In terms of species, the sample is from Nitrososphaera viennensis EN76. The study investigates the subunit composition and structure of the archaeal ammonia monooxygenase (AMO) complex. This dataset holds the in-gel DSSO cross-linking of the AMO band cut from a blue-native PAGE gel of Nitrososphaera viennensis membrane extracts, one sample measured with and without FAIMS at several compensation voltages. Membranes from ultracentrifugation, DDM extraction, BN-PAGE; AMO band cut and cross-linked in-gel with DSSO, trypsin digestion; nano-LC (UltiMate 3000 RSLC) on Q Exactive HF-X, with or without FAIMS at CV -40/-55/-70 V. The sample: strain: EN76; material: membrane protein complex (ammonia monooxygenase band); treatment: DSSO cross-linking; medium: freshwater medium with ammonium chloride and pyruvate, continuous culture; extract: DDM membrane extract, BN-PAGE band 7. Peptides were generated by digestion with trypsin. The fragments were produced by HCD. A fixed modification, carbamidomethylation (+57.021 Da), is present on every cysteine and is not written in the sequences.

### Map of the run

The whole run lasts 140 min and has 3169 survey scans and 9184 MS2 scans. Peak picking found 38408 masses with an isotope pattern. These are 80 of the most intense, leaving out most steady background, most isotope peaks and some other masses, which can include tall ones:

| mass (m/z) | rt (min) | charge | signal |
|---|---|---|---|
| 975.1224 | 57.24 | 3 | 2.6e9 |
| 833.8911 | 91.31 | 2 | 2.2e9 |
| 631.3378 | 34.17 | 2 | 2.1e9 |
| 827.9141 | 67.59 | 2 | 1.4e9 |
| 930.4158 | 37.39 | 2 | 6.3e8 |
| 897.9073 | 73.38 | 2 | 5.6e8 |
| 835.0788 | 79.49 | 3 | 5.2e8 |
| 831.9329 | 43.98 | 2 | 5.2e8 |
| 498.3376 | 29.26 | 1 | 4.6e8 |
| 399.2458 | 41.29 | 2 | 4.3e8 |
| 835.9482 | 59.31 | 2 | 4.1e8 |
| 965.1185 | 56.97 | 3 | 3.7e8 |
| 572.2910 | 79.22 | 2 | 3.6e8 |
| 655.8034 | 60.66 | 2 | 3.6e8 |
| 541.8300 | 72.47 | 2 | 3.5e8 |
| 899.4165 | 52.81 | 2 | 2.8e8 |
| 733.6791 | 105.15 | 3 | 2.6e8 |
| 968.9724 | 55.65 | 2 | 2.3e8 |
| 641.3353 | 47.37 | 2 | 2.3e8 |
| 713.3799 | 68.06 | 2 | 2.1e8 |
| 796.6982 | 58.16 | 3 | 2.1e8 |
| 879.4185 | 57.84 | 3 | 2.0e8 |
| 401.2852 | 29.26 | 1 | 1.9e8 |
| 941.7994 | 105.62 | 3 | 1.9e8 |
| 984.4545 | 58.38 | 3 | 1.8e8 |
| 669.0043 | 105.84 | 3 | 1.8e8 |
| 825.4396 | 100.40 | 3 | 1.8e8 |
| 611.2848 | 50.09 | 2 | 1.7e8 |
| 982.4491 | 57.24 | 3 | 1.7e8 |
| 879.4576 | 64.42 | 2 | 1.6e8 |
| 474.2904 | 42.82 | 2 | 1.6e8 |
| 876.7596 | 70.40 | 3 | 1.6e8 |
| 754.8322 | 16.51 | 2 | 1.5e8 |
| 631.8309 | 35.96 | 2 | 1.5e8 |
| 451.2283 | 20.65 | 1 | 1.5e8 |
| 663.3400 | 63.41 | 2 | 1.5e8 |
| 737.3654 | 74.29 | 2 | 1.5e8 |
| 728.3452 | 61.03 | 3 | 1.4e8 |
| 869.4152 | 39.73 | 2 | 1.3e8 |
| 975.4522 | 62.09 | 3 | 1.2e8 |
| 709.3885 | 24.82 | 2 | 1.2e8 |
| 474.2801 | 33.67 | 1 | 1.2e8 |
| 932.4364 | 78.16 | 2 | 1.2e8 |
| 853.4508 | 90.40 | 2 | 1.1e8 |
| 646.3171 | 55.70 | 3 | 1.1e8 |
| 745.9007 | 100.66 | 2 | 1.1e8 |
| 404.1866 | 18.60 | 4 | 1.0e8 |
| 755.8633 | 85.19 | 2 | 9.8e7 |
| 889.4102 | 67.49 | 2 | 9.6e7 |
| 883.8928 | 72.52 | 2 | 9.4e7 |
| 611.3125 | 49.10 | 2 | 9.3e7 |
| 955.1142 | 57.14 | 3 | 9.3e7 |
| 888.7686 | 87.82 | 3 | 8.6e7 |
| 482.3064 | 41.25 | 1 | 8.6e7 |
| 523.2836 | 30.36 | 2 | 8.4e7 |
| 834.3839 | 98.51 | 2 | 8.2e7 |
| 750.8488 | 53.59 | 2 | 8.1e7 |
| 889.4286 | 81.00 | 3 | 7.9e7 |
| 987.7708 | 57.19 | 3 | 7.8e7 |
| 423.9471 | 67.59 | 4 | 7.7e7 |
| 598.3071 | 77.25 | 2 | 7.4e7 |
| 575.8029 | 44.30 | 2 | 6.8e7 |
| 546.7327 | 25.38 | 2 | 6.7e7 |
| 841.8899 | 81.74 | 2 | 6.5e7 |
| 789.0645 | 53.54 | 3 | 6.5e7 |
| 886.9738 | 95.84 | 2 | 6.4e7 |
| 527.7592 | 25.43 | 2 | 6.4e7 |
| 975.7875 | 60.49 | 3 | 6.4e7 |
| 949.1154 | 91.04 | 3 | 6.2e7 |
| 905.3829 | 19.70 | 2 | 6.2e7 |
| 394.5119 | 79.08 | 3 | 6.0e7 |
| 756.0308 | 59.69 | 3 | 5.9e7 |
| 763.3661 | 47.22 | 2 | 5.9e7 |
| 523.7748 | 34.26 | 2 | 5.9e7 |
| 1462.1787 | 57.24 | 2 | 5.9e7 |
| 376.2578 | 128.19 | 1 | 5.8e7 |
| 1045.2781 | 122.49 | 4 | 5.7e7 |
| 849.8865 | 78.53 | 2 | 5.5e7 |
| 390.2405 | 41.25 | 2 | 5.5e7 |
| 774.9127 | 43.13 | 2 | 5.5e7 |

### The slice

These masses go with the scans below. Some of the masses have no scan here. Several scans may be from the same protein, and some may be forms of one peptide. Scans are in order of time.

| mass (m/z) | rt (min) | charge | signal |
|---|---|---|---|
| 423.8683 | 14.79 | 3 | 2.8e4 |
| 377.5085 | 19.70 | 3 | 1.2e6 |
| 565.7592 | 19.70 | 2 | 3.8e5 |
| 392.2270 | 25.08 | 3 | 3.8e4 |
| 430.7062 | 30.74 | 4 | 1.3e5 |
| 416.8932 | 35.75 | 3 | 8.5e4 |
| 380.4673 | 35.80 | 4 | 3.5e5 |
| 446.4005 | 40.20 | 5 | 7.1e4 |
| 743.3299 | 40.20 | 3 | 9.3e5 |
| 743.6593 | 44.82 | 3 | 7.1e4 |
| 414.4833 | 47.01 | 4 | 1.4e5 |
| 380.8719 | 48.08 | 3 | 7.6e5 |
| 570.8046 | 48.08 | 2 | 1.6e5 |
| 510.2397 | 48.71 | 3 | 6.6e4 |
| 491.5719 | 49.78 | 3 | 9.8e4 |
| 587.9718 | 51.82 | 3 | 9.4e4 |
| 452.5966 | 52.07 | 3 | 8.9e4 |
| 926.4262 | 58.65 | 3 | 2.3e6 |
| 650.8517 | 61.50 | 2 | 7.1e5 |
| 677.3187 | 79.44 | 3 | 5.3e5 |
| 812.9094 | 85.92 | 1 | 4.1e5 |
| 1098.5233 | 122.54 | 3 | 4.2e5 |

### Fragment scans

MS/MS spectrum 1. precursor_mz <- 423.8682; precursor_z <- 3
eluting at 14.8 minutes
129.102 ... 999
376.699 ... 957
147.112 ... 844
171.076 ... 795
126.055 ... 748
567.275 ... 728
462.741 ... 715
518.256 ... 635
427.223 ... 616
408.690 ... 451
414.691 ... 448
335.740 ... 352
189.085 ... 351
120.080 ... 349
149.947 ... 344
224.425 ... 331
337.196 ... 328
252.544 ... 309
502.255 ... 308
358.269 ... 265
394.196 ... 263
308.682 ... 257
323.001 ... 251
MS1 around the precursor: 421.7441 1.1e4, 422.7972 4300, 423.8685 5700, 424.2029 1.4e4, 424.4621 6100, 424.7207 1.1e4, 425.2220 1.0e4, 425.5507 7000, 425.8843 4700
Best candidate: ESEATGKGDTFK (strong)
Fragment ions: y1 +K at 147.112, y5 at 567.275, y7^2+ +GK at 376.699, y8^2+ +T at 427.223, y9^2+ +A at 462.741, y1-18 at 129.102, y10-18^2+ at 518.256, a2 at 189.085, imm. F at 120.080

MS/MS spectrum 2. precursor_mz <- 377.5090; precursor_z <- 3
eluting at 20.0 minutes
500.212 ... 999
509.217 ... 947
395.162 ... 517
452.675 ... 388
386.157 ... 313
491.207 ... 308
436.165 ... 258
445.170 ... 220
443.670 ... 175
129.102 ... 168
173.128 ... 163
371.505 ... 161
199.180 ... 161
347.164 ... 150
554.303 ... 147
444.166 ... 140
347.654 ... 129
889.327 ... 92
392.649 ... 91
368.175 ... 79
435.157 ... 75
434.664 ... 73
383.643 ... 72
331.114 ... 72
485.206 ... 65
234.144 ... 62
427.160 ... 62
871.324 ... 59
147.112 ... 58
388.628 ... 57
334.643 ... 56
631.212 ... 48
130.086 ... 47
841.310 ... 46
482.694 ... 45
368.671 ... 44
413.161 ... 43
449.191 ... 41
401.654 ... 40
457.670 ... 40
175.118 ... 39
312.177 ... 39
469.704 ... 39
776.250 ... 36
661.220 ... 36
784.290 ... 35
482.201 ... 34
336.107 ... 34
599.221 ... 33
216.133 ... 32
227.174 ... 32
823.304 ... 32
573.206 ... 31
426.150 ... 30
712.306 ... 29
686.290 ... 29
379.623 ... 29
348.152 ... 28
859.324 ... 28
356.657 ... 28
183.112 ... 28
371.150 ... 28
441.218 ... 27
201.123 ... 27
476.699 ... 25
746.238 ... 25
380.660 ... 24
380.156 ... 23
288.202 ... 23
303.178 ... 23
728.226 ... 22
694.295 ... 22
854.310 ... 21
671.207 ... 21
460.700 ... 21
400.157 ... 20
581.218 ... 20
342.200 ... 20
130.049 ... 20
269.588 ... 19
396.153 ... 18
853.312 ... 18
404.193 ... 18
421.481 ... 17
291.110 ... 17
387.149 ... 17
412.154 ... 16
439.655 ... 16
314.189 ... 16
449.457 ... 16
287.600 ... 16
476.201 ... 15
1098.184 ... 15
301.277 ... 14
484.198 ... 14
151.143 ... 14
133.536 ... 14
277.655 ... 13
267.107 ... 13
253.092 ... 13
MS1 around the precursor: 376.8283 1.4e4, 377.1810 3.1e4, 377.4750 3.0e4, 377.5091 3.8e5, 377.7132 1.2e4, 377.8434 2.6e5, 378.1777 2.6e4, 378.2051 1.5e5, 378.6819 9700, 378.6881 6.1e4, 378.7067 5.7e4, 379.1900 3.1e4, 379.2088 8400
Best candidate: ILDHAPPDSK with a calcium ion in place of two protons (+37.947 Da); the site is not settled (strong)
Fragment ions: y1 +K at 147.112, y2 +S at 234.144, y5 +PPD[Cation:Ca] at 581.218, y7^2+ +HA at 395.162, y8^2+ +D at 452.675, y9^2+ +L at 509.217, b2 +IL at 227.174, b3 +D at 342.200, b8^2+ at 449.191, y1-18 at 129.102, y1-17 at 130.086, y2-18 at 216.133, y7-18^2+ at 386.157, y8-18^2+ at 443.670, y8-17^2+ at 444.166, y9-18^2+ at 500.212, a2 at 199.180, p-18^3+ at 371.505, int(DH) at 253.092

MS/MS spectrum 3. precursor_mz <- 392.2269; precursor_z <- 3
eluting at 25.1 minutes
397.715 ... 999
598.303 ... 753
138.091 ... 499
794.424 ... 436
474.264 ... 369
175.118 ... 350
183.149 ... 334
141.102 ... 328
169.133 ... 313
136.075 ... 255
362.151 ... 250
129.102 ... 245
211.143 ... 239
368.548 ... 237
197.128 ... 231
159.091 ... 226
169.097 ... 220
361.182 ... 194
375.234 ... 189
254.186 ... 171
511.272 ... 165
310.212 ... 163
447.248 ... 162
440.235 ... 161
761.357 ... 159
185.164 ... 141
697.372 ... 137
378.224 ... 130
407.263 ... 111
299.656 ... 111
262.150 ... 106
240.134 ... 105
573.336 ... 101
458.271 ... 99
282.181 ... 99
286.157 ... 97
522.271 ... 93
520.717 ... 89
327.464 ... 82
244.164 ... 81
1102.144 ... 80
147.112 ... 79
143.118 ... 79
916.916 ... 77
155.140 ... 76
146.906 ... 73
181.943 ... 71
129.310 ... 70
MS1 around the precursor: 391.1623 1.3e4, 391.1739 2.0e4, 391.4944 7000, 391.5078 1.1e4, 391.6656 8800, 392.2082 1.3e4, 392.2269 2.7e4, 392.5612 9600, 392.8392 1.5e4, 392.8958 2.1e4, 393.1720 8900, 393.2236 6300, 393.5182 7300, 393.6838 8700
Best candidate: APIVPVSAQHR (very strong)
Fragment ions: y1 +R at 175.118, y3 +QH at 440.235, y4 +A at 511.272, y5 +S at 598.303, y5^2+ at 299.656, y6 +V at 697.372, y7 +P at 794.424, y7^2+ at 397.715, y8^2+ +V at 447.248, y10^3+ +PI at 368.548, b2 +AP at 169.097, b3 +I at 282.181, a2 at 141.102, a3 at 254.186, int(VP-28) at 169.133, int(PI-28) at 183.149, int(VP) at 197.128, int(PI) at 211.143, int(PIV) at 310.212, int(PIVP) at 407.263

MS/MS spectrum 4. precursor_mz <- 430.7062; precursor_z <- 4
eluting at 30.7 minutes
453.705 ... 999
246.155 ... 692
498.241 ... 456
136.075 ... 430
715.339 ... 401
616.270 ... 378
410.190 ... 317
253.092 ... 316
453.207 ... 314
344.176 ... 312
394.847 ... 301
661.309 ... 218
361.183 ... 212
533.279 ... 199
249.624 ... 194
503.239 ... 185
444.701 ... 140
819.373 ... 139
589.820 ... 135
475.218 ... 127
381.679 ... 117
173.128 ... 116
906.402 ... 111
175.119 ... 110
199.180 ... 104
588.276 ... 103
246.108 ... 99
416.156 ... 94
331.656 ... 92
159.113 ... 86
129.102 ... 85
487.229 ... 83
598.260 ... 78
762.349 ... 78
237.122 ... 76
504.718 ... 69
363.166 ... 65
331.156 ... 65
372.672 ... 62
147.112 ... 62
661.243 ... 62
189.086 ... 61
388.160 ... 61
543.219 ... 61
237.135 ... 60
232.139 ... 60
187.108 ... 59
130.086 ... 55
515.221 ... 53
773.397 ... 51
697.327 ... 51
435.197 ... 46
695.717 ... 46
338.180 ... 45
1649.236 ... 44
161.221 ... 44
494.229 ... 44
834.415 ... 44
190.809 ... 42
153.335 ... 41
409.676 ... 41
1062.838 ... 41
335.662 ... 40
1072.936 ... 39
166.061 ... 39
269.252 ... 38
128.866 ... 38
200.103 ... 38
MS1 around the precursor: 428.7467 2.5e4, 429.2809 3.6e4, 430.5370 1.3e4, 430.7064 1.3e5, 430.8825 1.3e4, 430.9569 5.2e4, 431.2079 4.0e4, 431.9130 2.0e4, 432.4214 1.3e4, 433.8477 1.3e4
Best candidate: TVHDYVVSGTYHDAR (very strong)
Fragment ions: y1 +R at 175.119, y2 +A at 246.155, y3 +D at 361.183, y4 +H at 498.241, y4^2+ at 249.624, y5 +Y at 661.309, y5^2+ at 331.156, y6 +T at 762.349, y6^2+ at 381.679, y7 +G at 819.373, y7^2+ at 410.190, y8 +S at 906.402, y8^2+ at 453.705, y9^2+ +V at 503.239, b3 +TVH at 338.180, b4 +D at 453.207, b5 +Y at 616.270, b6 +V at 715.339, y6-18^2+ at 372.672, y8-18^2+ at 444.701, y9-18^2+ at 494.229, b4-18 at 435.197, b5-18 at 598.260, b6-18 at 697.327, a2 at 173.128, a5 at 588.276, int(VS-28) at 159.113, int(VS) at 187.108, int(VH) at 237.135, int(SGT) at 246.108, int(HD) at 253.092, int(HDY) at 416.156, int(VHDY) at 515.221, imm. Y at 136.075

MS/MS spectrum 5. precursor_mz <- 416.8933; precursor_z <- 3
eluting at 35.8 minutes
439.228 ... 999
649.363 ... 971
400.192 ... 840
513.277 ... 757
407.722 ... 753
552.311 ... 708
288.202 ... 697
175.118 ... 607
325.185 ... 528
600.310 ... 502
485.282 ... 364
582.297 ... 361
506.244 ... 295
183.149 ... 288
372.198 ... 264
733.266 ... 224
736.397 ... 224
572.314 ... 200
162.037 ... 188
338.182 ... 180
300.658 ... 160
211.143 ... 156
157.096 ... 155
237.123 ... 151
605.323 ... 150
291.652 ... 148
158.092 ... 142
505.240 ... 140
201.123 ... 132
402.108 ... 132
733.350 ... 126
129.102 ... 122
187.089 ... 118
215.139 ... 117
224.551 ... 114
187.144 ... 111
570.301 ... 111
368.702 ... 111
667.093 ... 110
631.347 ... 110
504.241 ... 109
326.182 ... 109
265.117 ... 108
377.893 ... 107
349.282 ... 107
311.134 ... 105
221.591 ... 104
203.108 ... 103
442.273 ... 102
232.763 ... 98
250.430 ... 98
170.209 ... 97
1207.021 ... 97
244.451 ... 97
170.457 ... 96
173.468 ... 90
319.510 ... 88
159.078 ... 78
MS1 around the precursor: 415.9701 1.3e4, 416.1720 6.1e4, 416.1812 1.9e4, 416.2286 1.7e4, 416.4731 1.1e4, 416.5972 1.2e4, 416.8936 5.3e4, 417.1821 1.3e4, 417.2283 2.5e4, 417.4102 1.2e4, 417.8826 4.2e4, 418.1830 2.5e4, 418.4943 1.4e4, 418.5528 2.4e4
Best candidate: RDGAISPITYR (very strong)
Fragment ions: y1 +R at 175.118, y2 +Y at 338.182, y3 +T at 439.228, y4 +I at 552.311, y5 +P at 649.363, y5^2+ at 325.185, y6 +S at 736.397, y6^2+ at 368.702, b4 at 400.192, b5 +I at 513.277, b6 +S at 600.310, b6^2+ at 300.658, y1-17 at 158.092, y5-18 at 631.347, b6-18 at 582.297, b6-18^2+ at 291.652, a4 at 372.198, a5 at 485.282, a6 at 572.314, int(PI-28) at 183.149, int(IT-28) at 187.144, int(IS) at 201.123, int(PI) at 211.143, int(IT) at 215.139, int(TY-28) at 237.123, int(TY) at 265.117

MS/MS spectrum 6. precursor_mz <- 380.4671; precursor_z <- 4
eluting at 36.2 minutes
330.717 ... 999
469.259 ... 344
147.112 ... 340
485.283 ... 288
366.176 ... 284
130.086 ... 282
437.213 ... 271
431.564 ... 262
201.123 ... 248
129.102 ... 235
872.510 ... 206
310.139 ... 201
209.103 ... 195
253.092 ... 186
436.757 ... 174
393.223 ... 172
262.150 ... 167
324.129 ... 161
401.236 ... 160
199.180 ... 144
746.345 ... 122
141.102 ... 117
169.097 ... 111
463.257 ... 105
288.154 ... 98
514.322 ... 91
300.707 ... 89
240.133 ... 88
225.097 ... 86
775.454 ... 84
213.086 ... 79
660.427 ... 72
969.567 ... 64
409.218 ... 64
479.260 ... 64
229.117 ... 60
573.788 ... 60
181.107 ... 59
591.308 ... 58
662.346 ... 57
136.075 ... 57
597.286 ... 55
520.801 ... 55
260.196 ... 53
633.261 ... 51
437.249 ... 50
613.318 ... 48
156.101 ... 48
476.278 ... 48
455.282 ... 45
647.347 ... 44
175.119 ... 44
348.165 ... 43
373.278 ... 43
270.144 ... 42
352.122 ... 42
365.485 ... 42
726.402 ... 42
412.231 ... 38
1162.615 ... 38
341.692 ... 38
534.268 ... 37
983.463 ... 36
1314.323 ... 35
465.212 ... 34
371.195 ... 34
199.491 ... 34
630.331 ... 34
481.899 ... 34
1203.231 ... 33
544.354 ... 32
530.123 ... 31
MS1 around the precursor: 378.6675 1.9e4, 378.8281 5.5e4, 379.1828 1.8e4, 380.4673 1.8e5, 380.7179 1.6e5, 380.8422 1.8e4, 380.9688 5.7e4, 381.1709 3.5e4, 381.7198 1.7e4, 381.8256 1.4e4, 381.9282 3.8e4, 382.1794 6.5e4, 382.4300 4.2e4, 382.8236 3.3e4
Best candidate: ILDHAPPDSK[Lactyl]IIK (weak)
Fragment ions: y1 +K at 147.112, y2 +I at 260.196, y3 +I at 373.278, y5 +SK[Lactyl] at 660.427, y5^2+ at 330.717, y6 +D at 775.454, y7 +P at 872.510, y7^2+ at 436.757, y8 +P at 969.567, y8^2+ at 485.283, y9^2+ +A at 520.801, y10^3+ +H at 393.223, y11^3+ +D at 431.564, y12^3+ +L at 469.259, b4 at 479.260, b4^2+ at 240.133, b6 +AP at 647.347, b10^2+ at 573.788, b11^2+ +I at 630.331, y1-18 at 129.102, y1-17 at 130.086, y8-18^2+ at 476.278, a2 at 199.180, int(AP-28) at 141.102, int(AP) at 169.097, int(HA-28) at 181.107, int(LD-28) at 201.123, int(HA) at 209.103, int(PD) at 213.086, int(DH-28) at 225.097, int(LD) at 229.117, int(DH) at 253.092, int(SK[Lactyl]-18) at 270.144, int(SK[Lactyl]) at 288.154, int(PPD) at 310.139, int(DHA) at 324.129, int(LDH) at 366.176, int(SK[Lactyl]I) at 401.236, int(LDHA) at 437.213, int(SK[Lactyl]II) at 514.322, int(PPDSK[Lactyl]) at 597.286, int(PDSK[Lactyl]I) at 613.318, int(PDSK[Lactyl]II) at 726.402

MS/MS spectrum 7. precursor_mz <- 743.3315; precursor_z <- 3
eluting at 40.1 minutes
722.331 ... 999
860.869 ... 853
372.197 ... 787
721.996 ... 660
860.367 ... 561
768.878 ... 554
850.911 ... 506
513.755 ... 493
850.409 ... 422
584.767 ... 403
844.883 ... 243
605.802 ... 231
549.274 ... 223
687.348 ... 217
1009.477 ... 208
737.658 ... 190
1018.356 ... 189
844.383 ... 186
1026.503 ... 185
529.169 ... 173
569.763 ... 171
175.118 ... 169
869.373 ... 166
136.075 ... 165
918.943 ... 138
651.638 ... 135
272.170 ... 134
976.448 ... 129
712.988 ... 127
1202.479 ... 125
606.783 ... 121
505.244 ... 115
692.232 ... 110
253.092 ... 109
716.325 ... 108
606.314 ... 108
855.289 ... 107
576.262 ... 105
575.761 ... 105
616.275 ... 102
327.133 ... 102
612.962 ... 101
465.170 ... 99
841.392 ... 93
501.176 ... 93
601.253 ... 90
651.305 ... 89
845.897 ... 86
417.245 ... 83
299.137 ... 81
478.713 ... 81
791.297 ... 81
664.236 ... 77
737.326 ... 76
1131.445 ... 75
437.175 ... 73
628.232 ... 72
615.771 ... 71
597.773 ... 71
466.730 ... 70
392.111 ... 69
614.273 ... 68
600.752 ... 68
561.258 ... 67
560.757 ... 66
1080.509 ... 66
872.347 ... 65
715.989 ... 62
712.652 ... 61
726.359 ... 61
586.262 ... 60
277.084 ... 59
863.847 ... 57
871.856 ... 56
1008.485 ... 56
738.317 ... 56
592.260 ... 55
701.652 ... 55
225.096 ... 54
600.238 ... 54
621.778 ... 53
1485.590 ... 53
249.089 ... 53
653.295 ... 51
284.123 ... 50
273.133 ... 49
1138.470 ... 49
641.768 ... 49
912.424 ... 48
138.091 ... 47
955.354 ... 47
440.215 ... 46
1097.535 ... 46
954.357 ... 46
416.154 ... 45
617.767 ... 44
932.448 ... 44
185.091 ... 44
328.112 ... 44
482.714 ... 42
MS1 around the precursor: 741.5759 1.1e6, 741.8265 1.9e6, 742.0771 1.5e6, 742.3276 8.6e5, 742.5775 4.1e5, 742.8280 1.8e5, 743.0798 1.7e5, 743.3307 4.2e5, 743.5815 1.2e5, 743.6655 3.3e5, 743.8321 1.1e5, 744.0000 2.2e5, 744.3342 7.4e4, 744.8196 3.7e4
Best candidate: M[Oxidation]EDHYYYLAPADGGNSRPR (very strong)
Fragment ions: y1 +R at 175.118, y2 +P at 272.170, y7^2+ at 372.197, y10 +PAD at 1026.503, y10^2+ at 513.755, y11 +A at 1097.535, y11^2+ at 549.274, y13^2+ +YL at 687.348, y14^2+ +Y at 768.878, y15^2+ +Y at 850.409, y16^2+ +H at 918.943, y16^3+ at 612.962, y17^2+ +D at 976.448, y17^3+ at 651.305, b2 +M[Oxidation]E at 277.084, b3 +D at 392.111, b4 +H at 529.169, b5 +Y at 692.232, b6 +Y at 855.289, b7 +Y at 1018.356, b8 +L at 1131.445, b9 +A at 1202.479, b12 +PAD at 1485.590, y7-17 at 726.359, y8-17 at 841.392, y9-17 at 912.424, y10-18 at 1008.485, y10-17 at 1009.477, y10-17^2+ at 505.244, y11-17 at 1080.509, b3-64 at 328.112, b4-64 at 465.170, b5-64 at 628.232, b6-64 at 791.297, b7-64 at 954.357, a2 at 249.089, a4 at 501.176, a5 at 664.236, p-64^3+ at 721.996, p-18^3+ at 737.326, p-17^3+ at 737.658, int(PAD) at 284.123, int(DHY) at 416.154, int(YYL) at 440.215, imm. Y at 136.075, y17^3+ 13C at 651.638, p-64^3+ 13C at 722.331, y15^2+ 13C at 850.911, b7-64 13C at 955.354

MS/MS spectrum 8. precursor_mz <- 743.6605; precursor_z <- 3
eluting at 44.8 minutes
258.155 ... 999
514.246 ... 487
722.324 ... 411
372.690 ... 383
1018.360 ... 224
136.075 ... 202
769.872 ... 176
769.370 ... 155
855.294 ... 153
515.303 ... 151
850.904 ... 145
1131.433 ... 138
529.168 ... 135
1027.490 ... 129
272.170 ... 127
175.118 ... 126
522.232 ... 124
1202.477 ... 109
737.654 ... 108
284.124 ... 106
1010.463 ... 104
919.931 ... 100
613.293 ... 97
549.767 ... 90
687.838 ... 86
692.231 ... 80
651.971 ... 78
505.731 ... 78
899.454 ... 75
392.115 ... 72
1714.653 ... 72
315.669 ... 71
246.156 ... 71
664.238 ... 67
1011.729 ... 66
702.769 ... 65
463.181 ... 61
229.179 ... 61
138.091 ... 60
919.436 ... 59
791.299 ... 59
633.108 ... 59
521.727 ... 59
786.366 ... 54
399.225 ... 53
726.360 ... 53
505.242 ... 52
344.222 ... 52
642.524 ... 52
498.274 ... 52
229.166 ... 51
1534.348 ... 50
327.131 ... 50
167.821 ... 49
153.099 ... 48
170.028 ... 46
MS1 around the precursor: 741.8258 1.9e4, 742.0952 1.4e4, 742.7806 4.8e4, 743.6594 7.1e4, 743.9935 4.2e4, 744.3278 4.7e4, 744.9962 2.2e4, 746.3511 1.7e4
Against scan 7, the neutral mass is about 0.99 Da heavier. Shared peaks include that scan's b4, b5, b6, b7, b8, b9, y1 and y2. Moved by the same mass, divided by the ion's charge: scan 7's y7^2+ to 372.690, y10 to 1027.490, y10^2+ to 514.246, y11^2+ to 549.767, y13^2+ to 687.838.
Best candidate: M[Oxidation]EDHYYYLAPADGGN[Deamidated]SRPR (very strong)
Fragment ions: y1 +R at 175.118, y2 +P at 272.170, y4 +SR at 515.303, y4^2+ at 258.155, y5^2+ +N[Deamidated] at 315.669, y7^2+ +GG at 372.690, y10 +PAD at 1027.490, y10^2+ at 514.246, y11^2+ +A at 549.767, y13^2+ +YL at 687.838, y14^2+ +Y at 769.370, y15^2+ +Y at 850.904, y16^2+ +H at 919.436, y16^3+ at 613.293, b3 +M[Oxidation]ED at 392.115, b4 +H at 529.168, b5 +Y at 692.231, b6 +Y at 855.294, b7 +Y at 1018.360, b8 +L at 1131.433, b9 +A at 1202.477, b15 at 1714.653, y4-17 at 498.274, y7-18 at 726.360, y10-17 at 1010.463, y10-18^2+ at 505.242, y10-17^2+ at 505.731, b6-64 at 791.299, a5 at 664.238, p-64^3+ at 722.324, p-18^3+ at 737.654, int(PAD) at 284.124, int(YY) at 327.131, imm. Y at 136.075, y14^2+ 13C at 769.872, y16^2+ 13C at 919.931

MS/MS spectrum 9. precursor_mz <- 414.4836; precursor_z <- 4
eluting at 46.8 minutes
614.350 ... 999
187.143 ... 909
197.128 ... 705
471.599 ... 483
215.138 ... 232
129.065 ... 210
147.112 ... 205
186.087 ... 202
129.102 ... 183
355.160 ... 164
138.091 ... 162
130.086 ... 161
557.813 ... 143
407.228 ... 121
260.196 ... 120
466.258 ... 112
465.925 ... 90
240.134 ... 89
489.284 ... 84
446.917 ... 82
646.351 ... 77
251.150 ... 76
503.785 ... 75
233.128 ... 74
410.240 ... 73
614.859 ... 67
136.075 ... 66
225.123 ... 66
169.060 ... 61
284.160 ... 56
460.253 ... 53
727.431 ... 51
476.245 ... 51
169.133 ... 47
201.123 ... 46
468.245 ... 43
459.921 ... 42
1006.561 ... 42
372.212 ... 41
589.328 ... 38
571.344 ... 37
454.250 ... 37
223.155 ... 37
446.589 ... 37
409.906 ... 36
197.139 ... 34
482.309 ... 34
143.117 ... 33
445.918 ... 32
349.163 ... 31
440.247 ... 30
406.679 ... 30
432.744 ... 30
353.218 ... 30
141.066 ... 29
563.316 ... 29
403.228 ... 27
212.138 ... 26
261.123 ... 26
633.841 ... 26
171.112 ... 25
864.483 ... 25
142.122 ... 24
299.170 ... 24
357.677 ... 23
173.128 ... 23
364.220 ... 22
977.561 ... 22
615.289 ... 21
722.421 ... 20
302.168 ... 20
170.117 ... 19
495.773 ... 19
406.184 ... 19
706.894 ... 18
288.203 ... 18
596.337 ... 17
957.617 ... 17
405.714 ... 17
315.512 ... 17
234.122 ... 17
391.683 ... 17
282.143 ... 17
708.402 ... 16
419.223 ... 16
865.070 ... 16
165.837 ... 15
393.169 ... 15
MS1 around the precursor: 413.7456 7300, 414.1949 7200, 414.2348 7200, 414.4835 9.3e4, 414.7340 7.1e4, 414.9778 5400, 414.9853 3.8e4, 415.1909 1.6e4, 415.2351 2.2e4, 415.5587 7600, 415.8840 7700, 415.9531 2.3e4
Best candidate: EIGQLHLTK[Lactyl]GVPYK (weak)
Fragment ions: y1 +K at 147.112, y3 +PY at 407.228, y5 +GV at 563.316, y7 +TK[Lactyl] at 864.483, y7^2+ at 432.744, y8 +L at 977.561, y8^2+ at 489.284, y9^2+ +H at 557.813, y9^3+ at 372.212, y10^2+ +L at 614.350, y10^3+ at 409.906, y12^2+ +GQ at 706.894, y12^3+ at 471.599, y1-18 at 129.102, y1-17 at 130.086, b2-18 at 225.123, b3-18 at 282.143, a2 at 215.138, int(IGQ) at 299.170, imm. Y at 136.075

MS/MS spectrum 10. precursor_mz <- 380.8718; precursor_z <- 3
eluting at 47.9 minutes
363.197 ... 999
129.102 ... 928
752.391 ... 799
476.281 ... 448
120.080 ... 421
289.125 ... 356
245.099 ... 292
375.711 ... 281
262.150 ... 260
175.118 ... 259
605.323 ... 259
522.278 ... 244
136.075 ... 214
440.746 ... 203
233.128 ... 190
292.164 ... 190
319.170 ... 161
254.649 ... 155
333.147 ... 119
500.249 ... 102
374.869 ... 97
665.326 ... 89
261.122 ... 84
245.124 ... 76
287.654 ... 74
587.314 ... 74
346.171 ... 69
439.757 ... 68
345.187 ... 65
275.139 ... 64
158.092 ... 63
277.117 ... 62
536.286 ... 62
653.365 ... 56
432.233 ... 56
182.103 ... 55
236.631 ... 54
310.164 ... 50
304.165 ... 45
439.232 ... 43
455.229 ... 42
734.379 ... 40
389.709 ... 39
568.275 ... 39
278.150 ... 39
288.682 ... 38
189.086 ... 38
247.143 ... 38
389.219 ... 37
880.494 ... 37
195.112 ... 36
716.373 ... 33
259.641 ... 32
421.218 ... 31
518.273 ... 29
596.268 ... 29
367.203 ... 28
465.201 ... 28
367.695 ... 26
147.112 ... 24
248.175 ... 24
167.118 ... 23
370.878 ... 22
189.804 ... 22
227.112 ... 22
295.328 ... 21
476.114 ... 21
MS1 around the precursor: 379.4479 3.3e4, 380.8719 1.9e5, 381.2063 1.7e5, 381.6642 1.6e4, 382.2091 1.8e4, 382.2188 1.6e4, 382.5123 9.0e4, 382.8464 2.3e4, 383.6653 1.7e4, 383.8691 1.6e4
Best candidate: PYKFEITSR (very strong)
Fragment ions: y1 +R at 175.118, y2 +S at 262.150, y3 +T at 363.197, y3^2+ at 182.103, y4 +I at 476.281, y5 +E at 605.323, y6 +F at 752.391, y7^2+ +K at 440.746, y8^2+ +Y at 522.278, b2 +PY at 261.122, b3 +K at 389.219, b3^2+ at 195.112, b4 +F at 536.286, b5 +E at 665.326, b6^2+ +I at 389.709, y1-17 at 158.092, y2-17 at 245.124, y3-18 at 345.187, y3-17 at 346.171, y5-18 at 587.314, y6-18 at 734.379, y6-18^2+ at 367.695, y7-17^2+ at 432.233, b4-18 at 518.273, b4-18^2+ at 259.641, a2 at 233.128, p-18^3+ at 374.869, int(TS) at 189.086, int(FE) at 277.117, int(YK) at 292.164, int(YKF) at 439.232, int(YKFE) at 568.275, imm. F at 120.080, imm. Y at 136.075

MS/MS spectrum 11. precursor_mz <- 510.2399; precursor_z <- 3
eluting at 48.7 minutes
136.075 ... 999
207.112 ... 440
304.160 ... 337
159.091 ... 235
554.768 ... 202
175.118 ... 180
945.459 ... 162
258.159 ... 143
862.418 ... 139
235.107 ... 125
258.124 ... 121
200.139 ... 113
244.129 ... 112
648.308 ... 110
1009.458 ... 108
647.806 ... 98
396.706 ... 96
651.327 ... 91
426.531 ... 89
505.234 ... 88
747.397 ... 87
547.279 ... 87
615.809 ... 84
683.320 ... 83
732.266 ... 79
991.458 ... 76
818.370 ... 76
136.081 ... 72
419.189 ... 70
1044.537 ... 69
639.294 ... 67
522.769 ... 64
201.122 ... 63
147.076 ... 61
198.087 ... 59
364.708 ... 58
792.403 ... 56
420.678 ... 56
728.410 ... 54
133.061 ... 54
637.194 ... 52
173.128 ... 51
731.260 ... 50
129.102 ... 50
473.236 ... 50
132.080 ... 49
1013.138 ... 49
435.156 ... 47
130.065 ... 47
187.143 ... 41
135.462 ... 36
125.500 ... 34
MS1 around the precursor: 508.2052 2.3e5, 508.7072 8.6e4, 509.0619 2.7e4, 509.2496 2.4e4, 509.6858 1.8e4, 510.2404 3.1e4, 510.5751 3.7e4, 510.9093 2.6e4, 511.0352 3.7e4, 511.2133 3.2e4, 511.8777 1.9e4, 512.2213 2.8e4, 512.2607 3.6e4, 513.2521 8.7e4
Best candidate: YAWVM[Oxidation]DSIKDER (very strong)
Fragment ions: y1 +R at 175.118, y2 +E at 304.160, y3 +D at 419.189, y4 +K at 547.279, y6 +SI at 747.397, y7 +D at 862.418, y8 +M[Oxidation] at 1009.458, y8^2+ at 505.234, y9^2+ +V at 554.768, y10^2+ +W at 647.806, y11^2+ +A at 683.320, b2 +YA at 235.107, y8-64 at 945.459, y8-18 at 991.458, y8-64^2+ at 473.236, y9-64^2+ at 522.769, y10-64^2+ at 615.809, y10-17^2+ at 639.294, y11-64^2+ at 651.327, a2 at 207.112, int(SI-28) at 173.128, int(SI) at 201.122, int(KD) at 244.129, int(AW) at 258.124, imm. Y at 136.075, imm. W at 159.091, y10^2+ 13C at 648.308

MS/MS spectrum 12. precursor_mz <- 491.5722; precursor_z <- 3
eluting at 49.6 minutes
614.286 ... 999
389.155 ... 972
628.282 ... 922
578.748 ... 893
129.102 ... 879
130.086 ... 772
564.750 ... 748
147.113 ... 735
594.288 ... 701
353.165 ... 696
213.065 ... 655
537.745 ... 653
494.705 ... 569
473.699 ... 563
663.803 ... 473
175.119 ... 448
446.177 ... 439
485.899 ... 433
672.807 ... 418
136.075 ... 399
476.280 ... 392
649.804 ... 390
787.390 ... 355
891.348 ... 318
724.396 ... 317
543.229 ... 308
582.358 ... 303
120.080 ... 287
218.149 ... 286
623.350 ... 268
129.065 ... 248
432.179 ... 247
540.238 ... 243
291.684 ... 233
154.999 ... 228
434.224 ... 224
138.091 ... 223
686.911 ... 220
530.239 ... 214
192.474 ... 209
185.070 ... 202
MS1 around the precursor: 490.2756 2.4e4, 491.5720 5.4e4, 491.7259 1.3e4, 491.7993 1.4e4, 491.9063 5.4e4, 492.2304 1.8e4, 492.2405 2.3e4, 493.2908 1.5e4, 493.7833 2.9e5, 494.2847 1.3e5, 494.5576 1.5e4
Best candidate: GDIIGPADNPPAVAK with a calcium ion in place of two protons (+37.947 Da) (unlocalised) (weak)
Fragment ions: y1 +K at 147.113, y2 +A at 218.149, y6 at 582.358, y6^2+ at 291.684, y11^2+ at 537.745, y12^2+ +I at 594.288, y13^3+ +I at 434.224, b9 at 891.348, y1-18 at 129.102, y1-17 at 130.086, p-17^3+ at 485.899

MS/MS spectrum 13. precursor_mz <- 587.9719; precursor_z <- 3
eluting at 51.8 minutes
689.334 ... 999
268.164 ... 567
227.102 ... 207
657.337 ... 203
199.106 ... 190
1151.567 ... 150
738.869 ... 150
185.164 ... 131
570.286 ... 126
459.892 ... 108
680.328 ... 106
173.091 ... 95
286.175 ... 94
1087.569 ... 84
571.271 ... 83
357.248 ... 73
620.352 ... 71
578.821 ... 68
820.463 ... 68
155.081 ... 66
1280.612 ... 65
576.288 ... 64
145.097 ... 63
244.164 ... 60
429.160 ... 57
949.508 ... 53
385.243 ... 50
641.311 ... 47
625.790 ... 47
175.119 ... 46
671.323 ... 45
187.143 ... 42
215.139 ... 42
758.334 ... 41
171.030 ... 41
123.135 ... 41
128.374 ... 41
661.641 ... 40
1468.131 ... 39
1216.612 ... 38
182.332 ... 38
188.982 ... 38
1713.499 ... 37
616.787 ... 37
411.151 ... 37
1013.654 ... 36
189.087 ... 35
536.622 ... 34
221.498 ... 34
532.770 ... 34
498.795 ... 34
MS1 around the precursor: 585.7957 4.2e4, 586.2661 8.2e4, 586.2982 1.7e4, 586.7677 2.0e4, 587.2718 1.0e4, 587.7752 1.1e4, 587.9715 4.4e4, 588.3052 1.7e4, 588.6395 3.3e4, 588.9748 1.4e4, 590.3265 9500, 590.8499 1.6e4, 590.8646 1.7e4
Best candidate: ATLVPESDESLGM[Oxidation]LRK (very strong)
Fragment ions: y5 at 620.352, y7 +SL at 820.463, y8 +E at 949.508, y9^2+ +D at 532.770, y10 +S at 1151.567, y10^2+ at 576.288, y11 +E at 1280.612, y12^2+ +P at 689.334, y13^2+ +V at 738.869, b2 +AT at 173.091, b3 +L at 286.175, b4 +V at 385.243, y10-64 at 1087.569, y11-64 at 1216.612, y12-64^2+ at 657.337, y12-18^2+ at 680.328, b2-18 at 155.081, b3-18 at 268.164, a2 at 145.097, a4 at 357.248, int(TL-28) at 187.143, int(PE-28) at 199.106, int(TL) at 215.139, int(PE) at 227.102, int(PESD) at 429.160

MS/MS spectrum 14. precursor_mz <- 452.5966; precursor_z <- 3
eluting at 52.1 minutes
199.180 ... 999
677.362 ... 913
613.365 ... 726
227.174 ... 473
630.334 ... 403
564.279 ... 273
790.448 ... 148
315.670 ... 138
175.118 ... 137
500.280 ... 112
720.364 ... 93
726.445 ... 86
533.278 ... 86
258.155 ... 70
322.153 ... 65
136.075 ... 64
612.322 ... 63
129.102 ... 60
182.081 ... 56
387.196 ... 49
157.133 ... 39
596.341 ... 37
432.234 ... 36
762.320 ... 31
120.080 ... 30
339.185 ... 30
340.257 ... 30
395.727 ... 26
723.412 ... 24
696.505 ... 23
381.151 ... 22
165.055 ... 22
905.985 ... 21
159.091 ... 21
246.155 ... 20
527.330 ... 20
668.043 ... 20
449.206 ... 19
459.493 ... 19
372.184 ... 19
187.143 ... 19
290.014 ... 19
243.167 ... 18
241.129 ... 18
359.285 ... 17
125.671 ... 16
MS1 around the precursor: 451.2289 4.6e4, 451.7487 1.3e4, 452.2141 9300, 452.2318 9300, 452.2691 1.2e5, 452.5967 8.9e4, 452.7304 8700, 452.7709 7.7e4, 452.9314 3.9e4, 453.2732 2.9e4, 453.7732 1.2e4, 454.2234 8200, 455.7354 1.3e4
Best candidate: IKGTVNIPTWAR (very strong)
Fragment ions: y1 +R at 175.118, y2 +A at 246.155, y3 +W at 432.234, y4 +T at 533.278, y5 +P at 630.334, y5^2+ at 315.670, b6 at 613.365, b7 +I at 726.445, y5-18 at 612.322, b6-17 at 596.341, int(GTVN) at 372.184, imm. W at 159.091

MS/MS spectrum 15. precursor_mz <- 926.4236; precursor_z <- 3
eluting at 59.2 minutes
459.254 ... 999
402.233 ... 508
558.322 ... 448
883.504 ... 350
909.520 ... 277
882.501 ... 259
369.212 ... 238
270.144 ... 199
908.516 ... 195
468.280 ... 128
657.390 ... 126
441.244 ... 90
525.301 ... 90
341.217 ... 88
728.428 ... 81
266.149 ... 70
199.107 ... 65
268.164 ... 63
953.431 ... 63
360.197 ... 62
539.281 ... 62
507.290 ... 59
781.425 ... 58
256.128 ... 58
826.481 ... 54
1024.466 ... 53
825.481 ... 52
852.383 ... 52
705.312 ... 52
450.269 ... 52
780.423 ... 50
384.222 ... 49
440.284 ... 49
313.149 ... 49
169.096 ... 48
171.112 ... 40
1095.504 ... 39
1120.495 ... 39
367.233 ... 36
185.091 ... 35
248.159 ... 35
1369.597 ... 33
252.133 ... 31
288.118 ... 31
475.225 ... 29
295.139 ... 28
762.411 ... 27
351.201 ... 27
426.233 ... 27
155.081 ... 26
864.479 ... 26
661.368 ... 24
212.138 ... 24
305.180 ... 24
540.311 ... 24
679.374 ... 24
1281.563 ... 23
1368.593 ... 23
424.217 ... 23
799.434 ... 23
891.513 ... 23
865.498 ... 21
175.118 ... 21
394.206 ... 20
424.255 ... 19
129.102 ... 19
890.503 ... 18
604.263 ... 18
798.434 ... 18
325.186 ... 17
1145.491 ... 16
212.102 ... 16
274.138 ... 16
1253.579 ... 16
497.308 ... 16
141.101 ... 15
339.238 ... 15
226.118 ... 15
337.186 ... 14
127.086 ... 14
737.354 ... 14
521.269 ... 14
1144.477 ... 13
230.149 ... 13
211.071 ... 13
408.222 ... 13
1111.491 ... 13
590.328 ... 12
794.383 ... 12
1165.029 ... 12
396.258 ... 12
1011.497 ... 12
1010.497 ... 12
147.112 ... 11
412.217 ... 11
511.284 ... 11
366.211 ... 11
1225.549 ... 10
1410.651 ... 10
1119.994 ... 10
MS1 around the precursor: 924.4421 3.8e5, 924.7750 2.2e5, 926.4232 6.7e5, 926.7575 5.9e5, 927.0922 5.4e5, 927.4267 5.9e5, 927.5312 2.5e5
Best candidate: TTAPPAPGAVM[Oxidation]GPSSASGEAATFTEN[Deamidated]GQR (weak) or TTAPPAP[Oxidation]GAVMGPSSASGEAATFTEN[Deamidated]GQR (very weak)
Fragment ions (top candidate): y1 +R at 175.118, y3 +GQ at 360.197, y4 +N[Deamidated] at 475.225, y5 +E at 604.263, y6 +T at 705.312, y7 +F at 852.383, y8 +T at 953.431, y9 +A at 1024.466, y10 +A at 1095.504, y12 +GE at 1281.563, y13 +S at 1368.593, y23^2+ at 1119.994, b3 +TTA at 274.138, b6 +PPA at 539.281, b11 at 1010.497, y23-17^2+ at 1111.491, b2-18 at 185.091, b3-18 at 256.128, b6-18 at 521.269, a6 at 511.284, b11 13C at 1011.497, y13 13C at 1369.597

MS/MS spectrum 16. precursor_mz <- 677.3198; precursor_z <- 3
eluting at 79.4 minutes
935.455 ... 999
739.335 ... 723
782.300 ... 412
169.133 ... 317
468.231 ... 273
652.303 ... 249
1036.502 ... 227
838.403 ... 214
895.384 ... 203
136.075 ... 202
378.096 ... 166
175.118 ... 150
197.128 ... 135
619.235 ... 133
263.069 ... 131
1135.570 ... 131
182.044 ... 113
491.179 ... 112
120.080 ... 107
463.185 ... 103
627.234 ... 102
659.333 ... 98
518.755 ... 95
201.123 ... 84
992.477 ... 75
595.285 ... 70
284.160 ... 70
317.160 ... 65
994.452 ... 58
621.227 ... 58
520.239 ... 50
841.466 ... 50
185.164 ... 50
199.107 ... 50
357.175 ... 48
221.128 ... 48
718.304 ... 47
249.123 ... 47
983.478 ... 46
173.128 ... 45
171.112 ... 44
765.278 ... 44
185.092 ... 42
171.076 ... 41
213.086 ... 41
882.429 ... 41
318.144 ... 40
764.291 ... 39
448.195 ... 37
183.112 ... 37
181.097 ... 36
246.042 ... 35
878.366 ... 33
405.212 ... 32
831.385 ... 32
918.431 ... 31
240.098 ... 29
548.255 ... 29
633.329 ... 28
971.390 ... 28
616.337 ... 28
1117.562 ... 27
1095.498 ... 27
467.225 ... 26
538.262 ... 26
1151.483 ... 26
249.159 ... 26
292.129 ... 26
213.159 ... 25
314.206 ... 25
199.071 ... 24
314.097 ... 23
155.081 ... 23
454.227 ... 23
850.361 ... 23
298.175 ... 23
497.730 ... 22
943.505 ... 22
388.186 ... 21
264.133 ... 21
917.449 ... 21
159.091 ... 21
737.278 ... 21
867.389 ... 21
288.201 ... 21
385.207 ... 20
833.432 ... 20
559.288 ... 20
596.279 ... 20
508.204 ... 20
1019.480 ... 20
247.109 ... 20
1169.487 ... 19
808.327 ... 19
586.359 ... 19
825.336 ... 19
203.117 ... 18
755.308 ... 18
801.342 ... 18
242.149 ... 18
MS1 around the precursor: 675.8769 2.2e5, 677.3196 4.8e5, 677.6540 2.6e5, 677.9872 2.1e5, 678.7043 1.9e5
Best candidate: DM[Oxidation]DIQYIVTPVSGGAYER (very strong)
Fragment ions: y1 +R at 175.118, y3 +YE at 467.225, y4 +A at 538.262, y5 +G at 595.285, y6 +G at 652.303, y7 +S at 739.335, y8 +V at 838.403, y9 +P at 935.455, y9^2+ at 468.231, y10 +T at 1036.502, y10^2+ at 518.755, y11 +V at 1135.570, b2 +DM[Oxidation] at 263.069, b3 +D at 378.096, b4 +I at 491.179, b5 +Q at 619.235, b6 +Y at 782.300, b7 +I at 895.384, b8 +V at 994.452, b9 +T at 1095.498, y6-17^2+ at 318.144, y9-18 at 917.449, y9-17 at 918.431, y10-17 at 1019.480, y11-18 at 1117.562, y11-18^2+ at 559.288, b2-64 at 199.071, b3-64 at 314.097, b6-64 at 718.304, b6-18 at 764.291, b6-17 at 765.278, b7-64 at 831.385, a4 at 463.185, a7 at 867.389, int(PV-28) at 169.133, int(TP-28) at 171.112, int(VT-28) at 173.128, int(TP-18) at 181.097, int(VT-18) at 183.112, int(IV-28) at 185.164, int(PV) at 197.128, int(TP) at 199.107, int(VT) at 201.123, int(IV) at 213.159, int(IQ) at 242.149, int(QY-28) at 264.133, int(PVS) at 284.160, int(QY) at 292.129, int(VTP) at 298.175, int(IVT) at 314.206, int(DIQ) at 357.175, int(TPVS) at 385.207, int(IQY) at 405.212, int(DIQY) at 520.239, imm. Y at 136.075

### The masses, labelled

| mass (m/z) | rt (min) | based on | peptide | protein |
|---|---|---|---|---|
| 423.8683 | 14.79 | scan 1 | ESEATGKGDTFK | ef1a |
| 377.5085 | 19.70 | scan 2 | ILDHAPPDSK plus a calcium ion in place of two protons (+37.947 Da), site not determined | coxB |
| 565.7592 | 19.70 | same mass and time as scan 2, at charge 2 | ILDHAPPDSK and a calcium ion in place of two protons (+37.947 Da), position not fixed by the fragments | coxB |
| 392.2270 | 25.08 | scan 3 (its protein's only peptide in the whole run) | APIVPVSAQHR | eif2g (rests on one peptide) |
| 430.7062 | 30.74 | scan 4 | TVHDYVVSGTYHDAR | Beta propeller domain containing protein (A0A060HML7) |
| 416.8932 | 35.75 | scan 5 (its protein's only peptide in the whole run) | RDGAISPITYR | uvrD (rests on one peptide) |
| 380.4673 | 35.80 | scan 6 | ILDHAPPDSK[Lactyl]IIK (uncertain) | coxB, if the peptide is right |
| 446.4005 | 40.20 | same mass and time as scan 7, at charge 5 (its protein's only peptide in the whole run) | M[Oxidation]EDHYYYLAPADGGNSRPR | Putative glycosyltransferase family 2 (A0A060HIL1) (rests on one peptide) |
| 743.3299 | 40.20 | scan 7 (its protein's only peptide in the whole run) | M[Oxidation]EDHYYYLAPADGGNSRPR | Putative glycosyltransferase family 2 (A0A060HIL1) (rests on one peptide) |
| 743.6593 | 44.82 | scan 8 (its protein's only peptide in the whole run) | M[Oxidation]EDHYYYLAPADGGN[Deamidated]SRPR | Putative glycosyltransferase family 2 (A0A060HIL1) (rests on one peptide) |
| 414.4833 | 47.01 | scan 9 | EIGQLHLTK[Lactyl]GVPYK (only a guess) | coxB, if the peptide is right |
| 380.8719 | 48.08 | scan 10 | PYKFEITSR | coxB |
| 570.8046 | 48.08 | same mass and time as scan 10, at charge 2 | PYKFEITSR | coxB |
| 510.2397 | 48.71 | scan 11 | YAWVM[Oxidation]DSIKDER | ef1a |
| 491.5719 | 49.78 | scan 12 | GDIIGPADNPPAVAK with a calcium ion in place of two protons (+37.947 Da); the site is not settled (only a guess) | ef1a, if the peptide is right |
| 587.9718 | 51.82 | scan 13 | ATLVPESDESLGM[Oxidation]LRK | rpl30p |
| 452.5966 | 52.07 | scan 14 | IKGTVNIPTWAR | rpl30p |
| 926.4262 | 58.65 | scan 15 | TTAPPAPGAVM[Oxidation]GPSSASGEAATFTEN[Deamidated]GQR (site uncertain) | Beta propeller domain containing protein (A0A060HML7) |
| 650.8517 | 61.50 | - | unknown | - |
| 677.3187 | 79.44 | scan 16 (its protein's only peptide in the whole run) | DM[Oxidation]DIQYIVTPVSGGAYER | Uncharacterized protein (A0A060HLV0) (rests on one peptide) |
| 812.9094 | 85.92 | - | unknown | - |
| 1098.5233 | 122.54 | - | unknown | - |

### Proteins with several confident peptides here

- Scans 1 and 11: 2 peptides of Elongation factor 1-alpha (ef1a, A0A060HQ54). These scans cover residues 46-69 of its 437 residues. Scan 12 may belong here too.
- Scans 2 and 10: 2 peptides of Putative heme-copper oxidase subunit II (coxB, A0A060HPG5). These scans cover residues 31-40 and 72-80 of its 163 residues. Scans 6 and 9 may belong here too.
- Scans 4 and 15: 2 peptides of Beta propeller domain containing protein (NVIE_002220, A0A060HML7). These scans cover residues 110-138 and 253-267 of its 766 residues.
- Scans 13 and 14: 2 peptides of Large ribosomal subunit protein uL30 (rpl30p, A0A060HK13). These scans cover residues 13-24 and 38-53 of its 157 residues.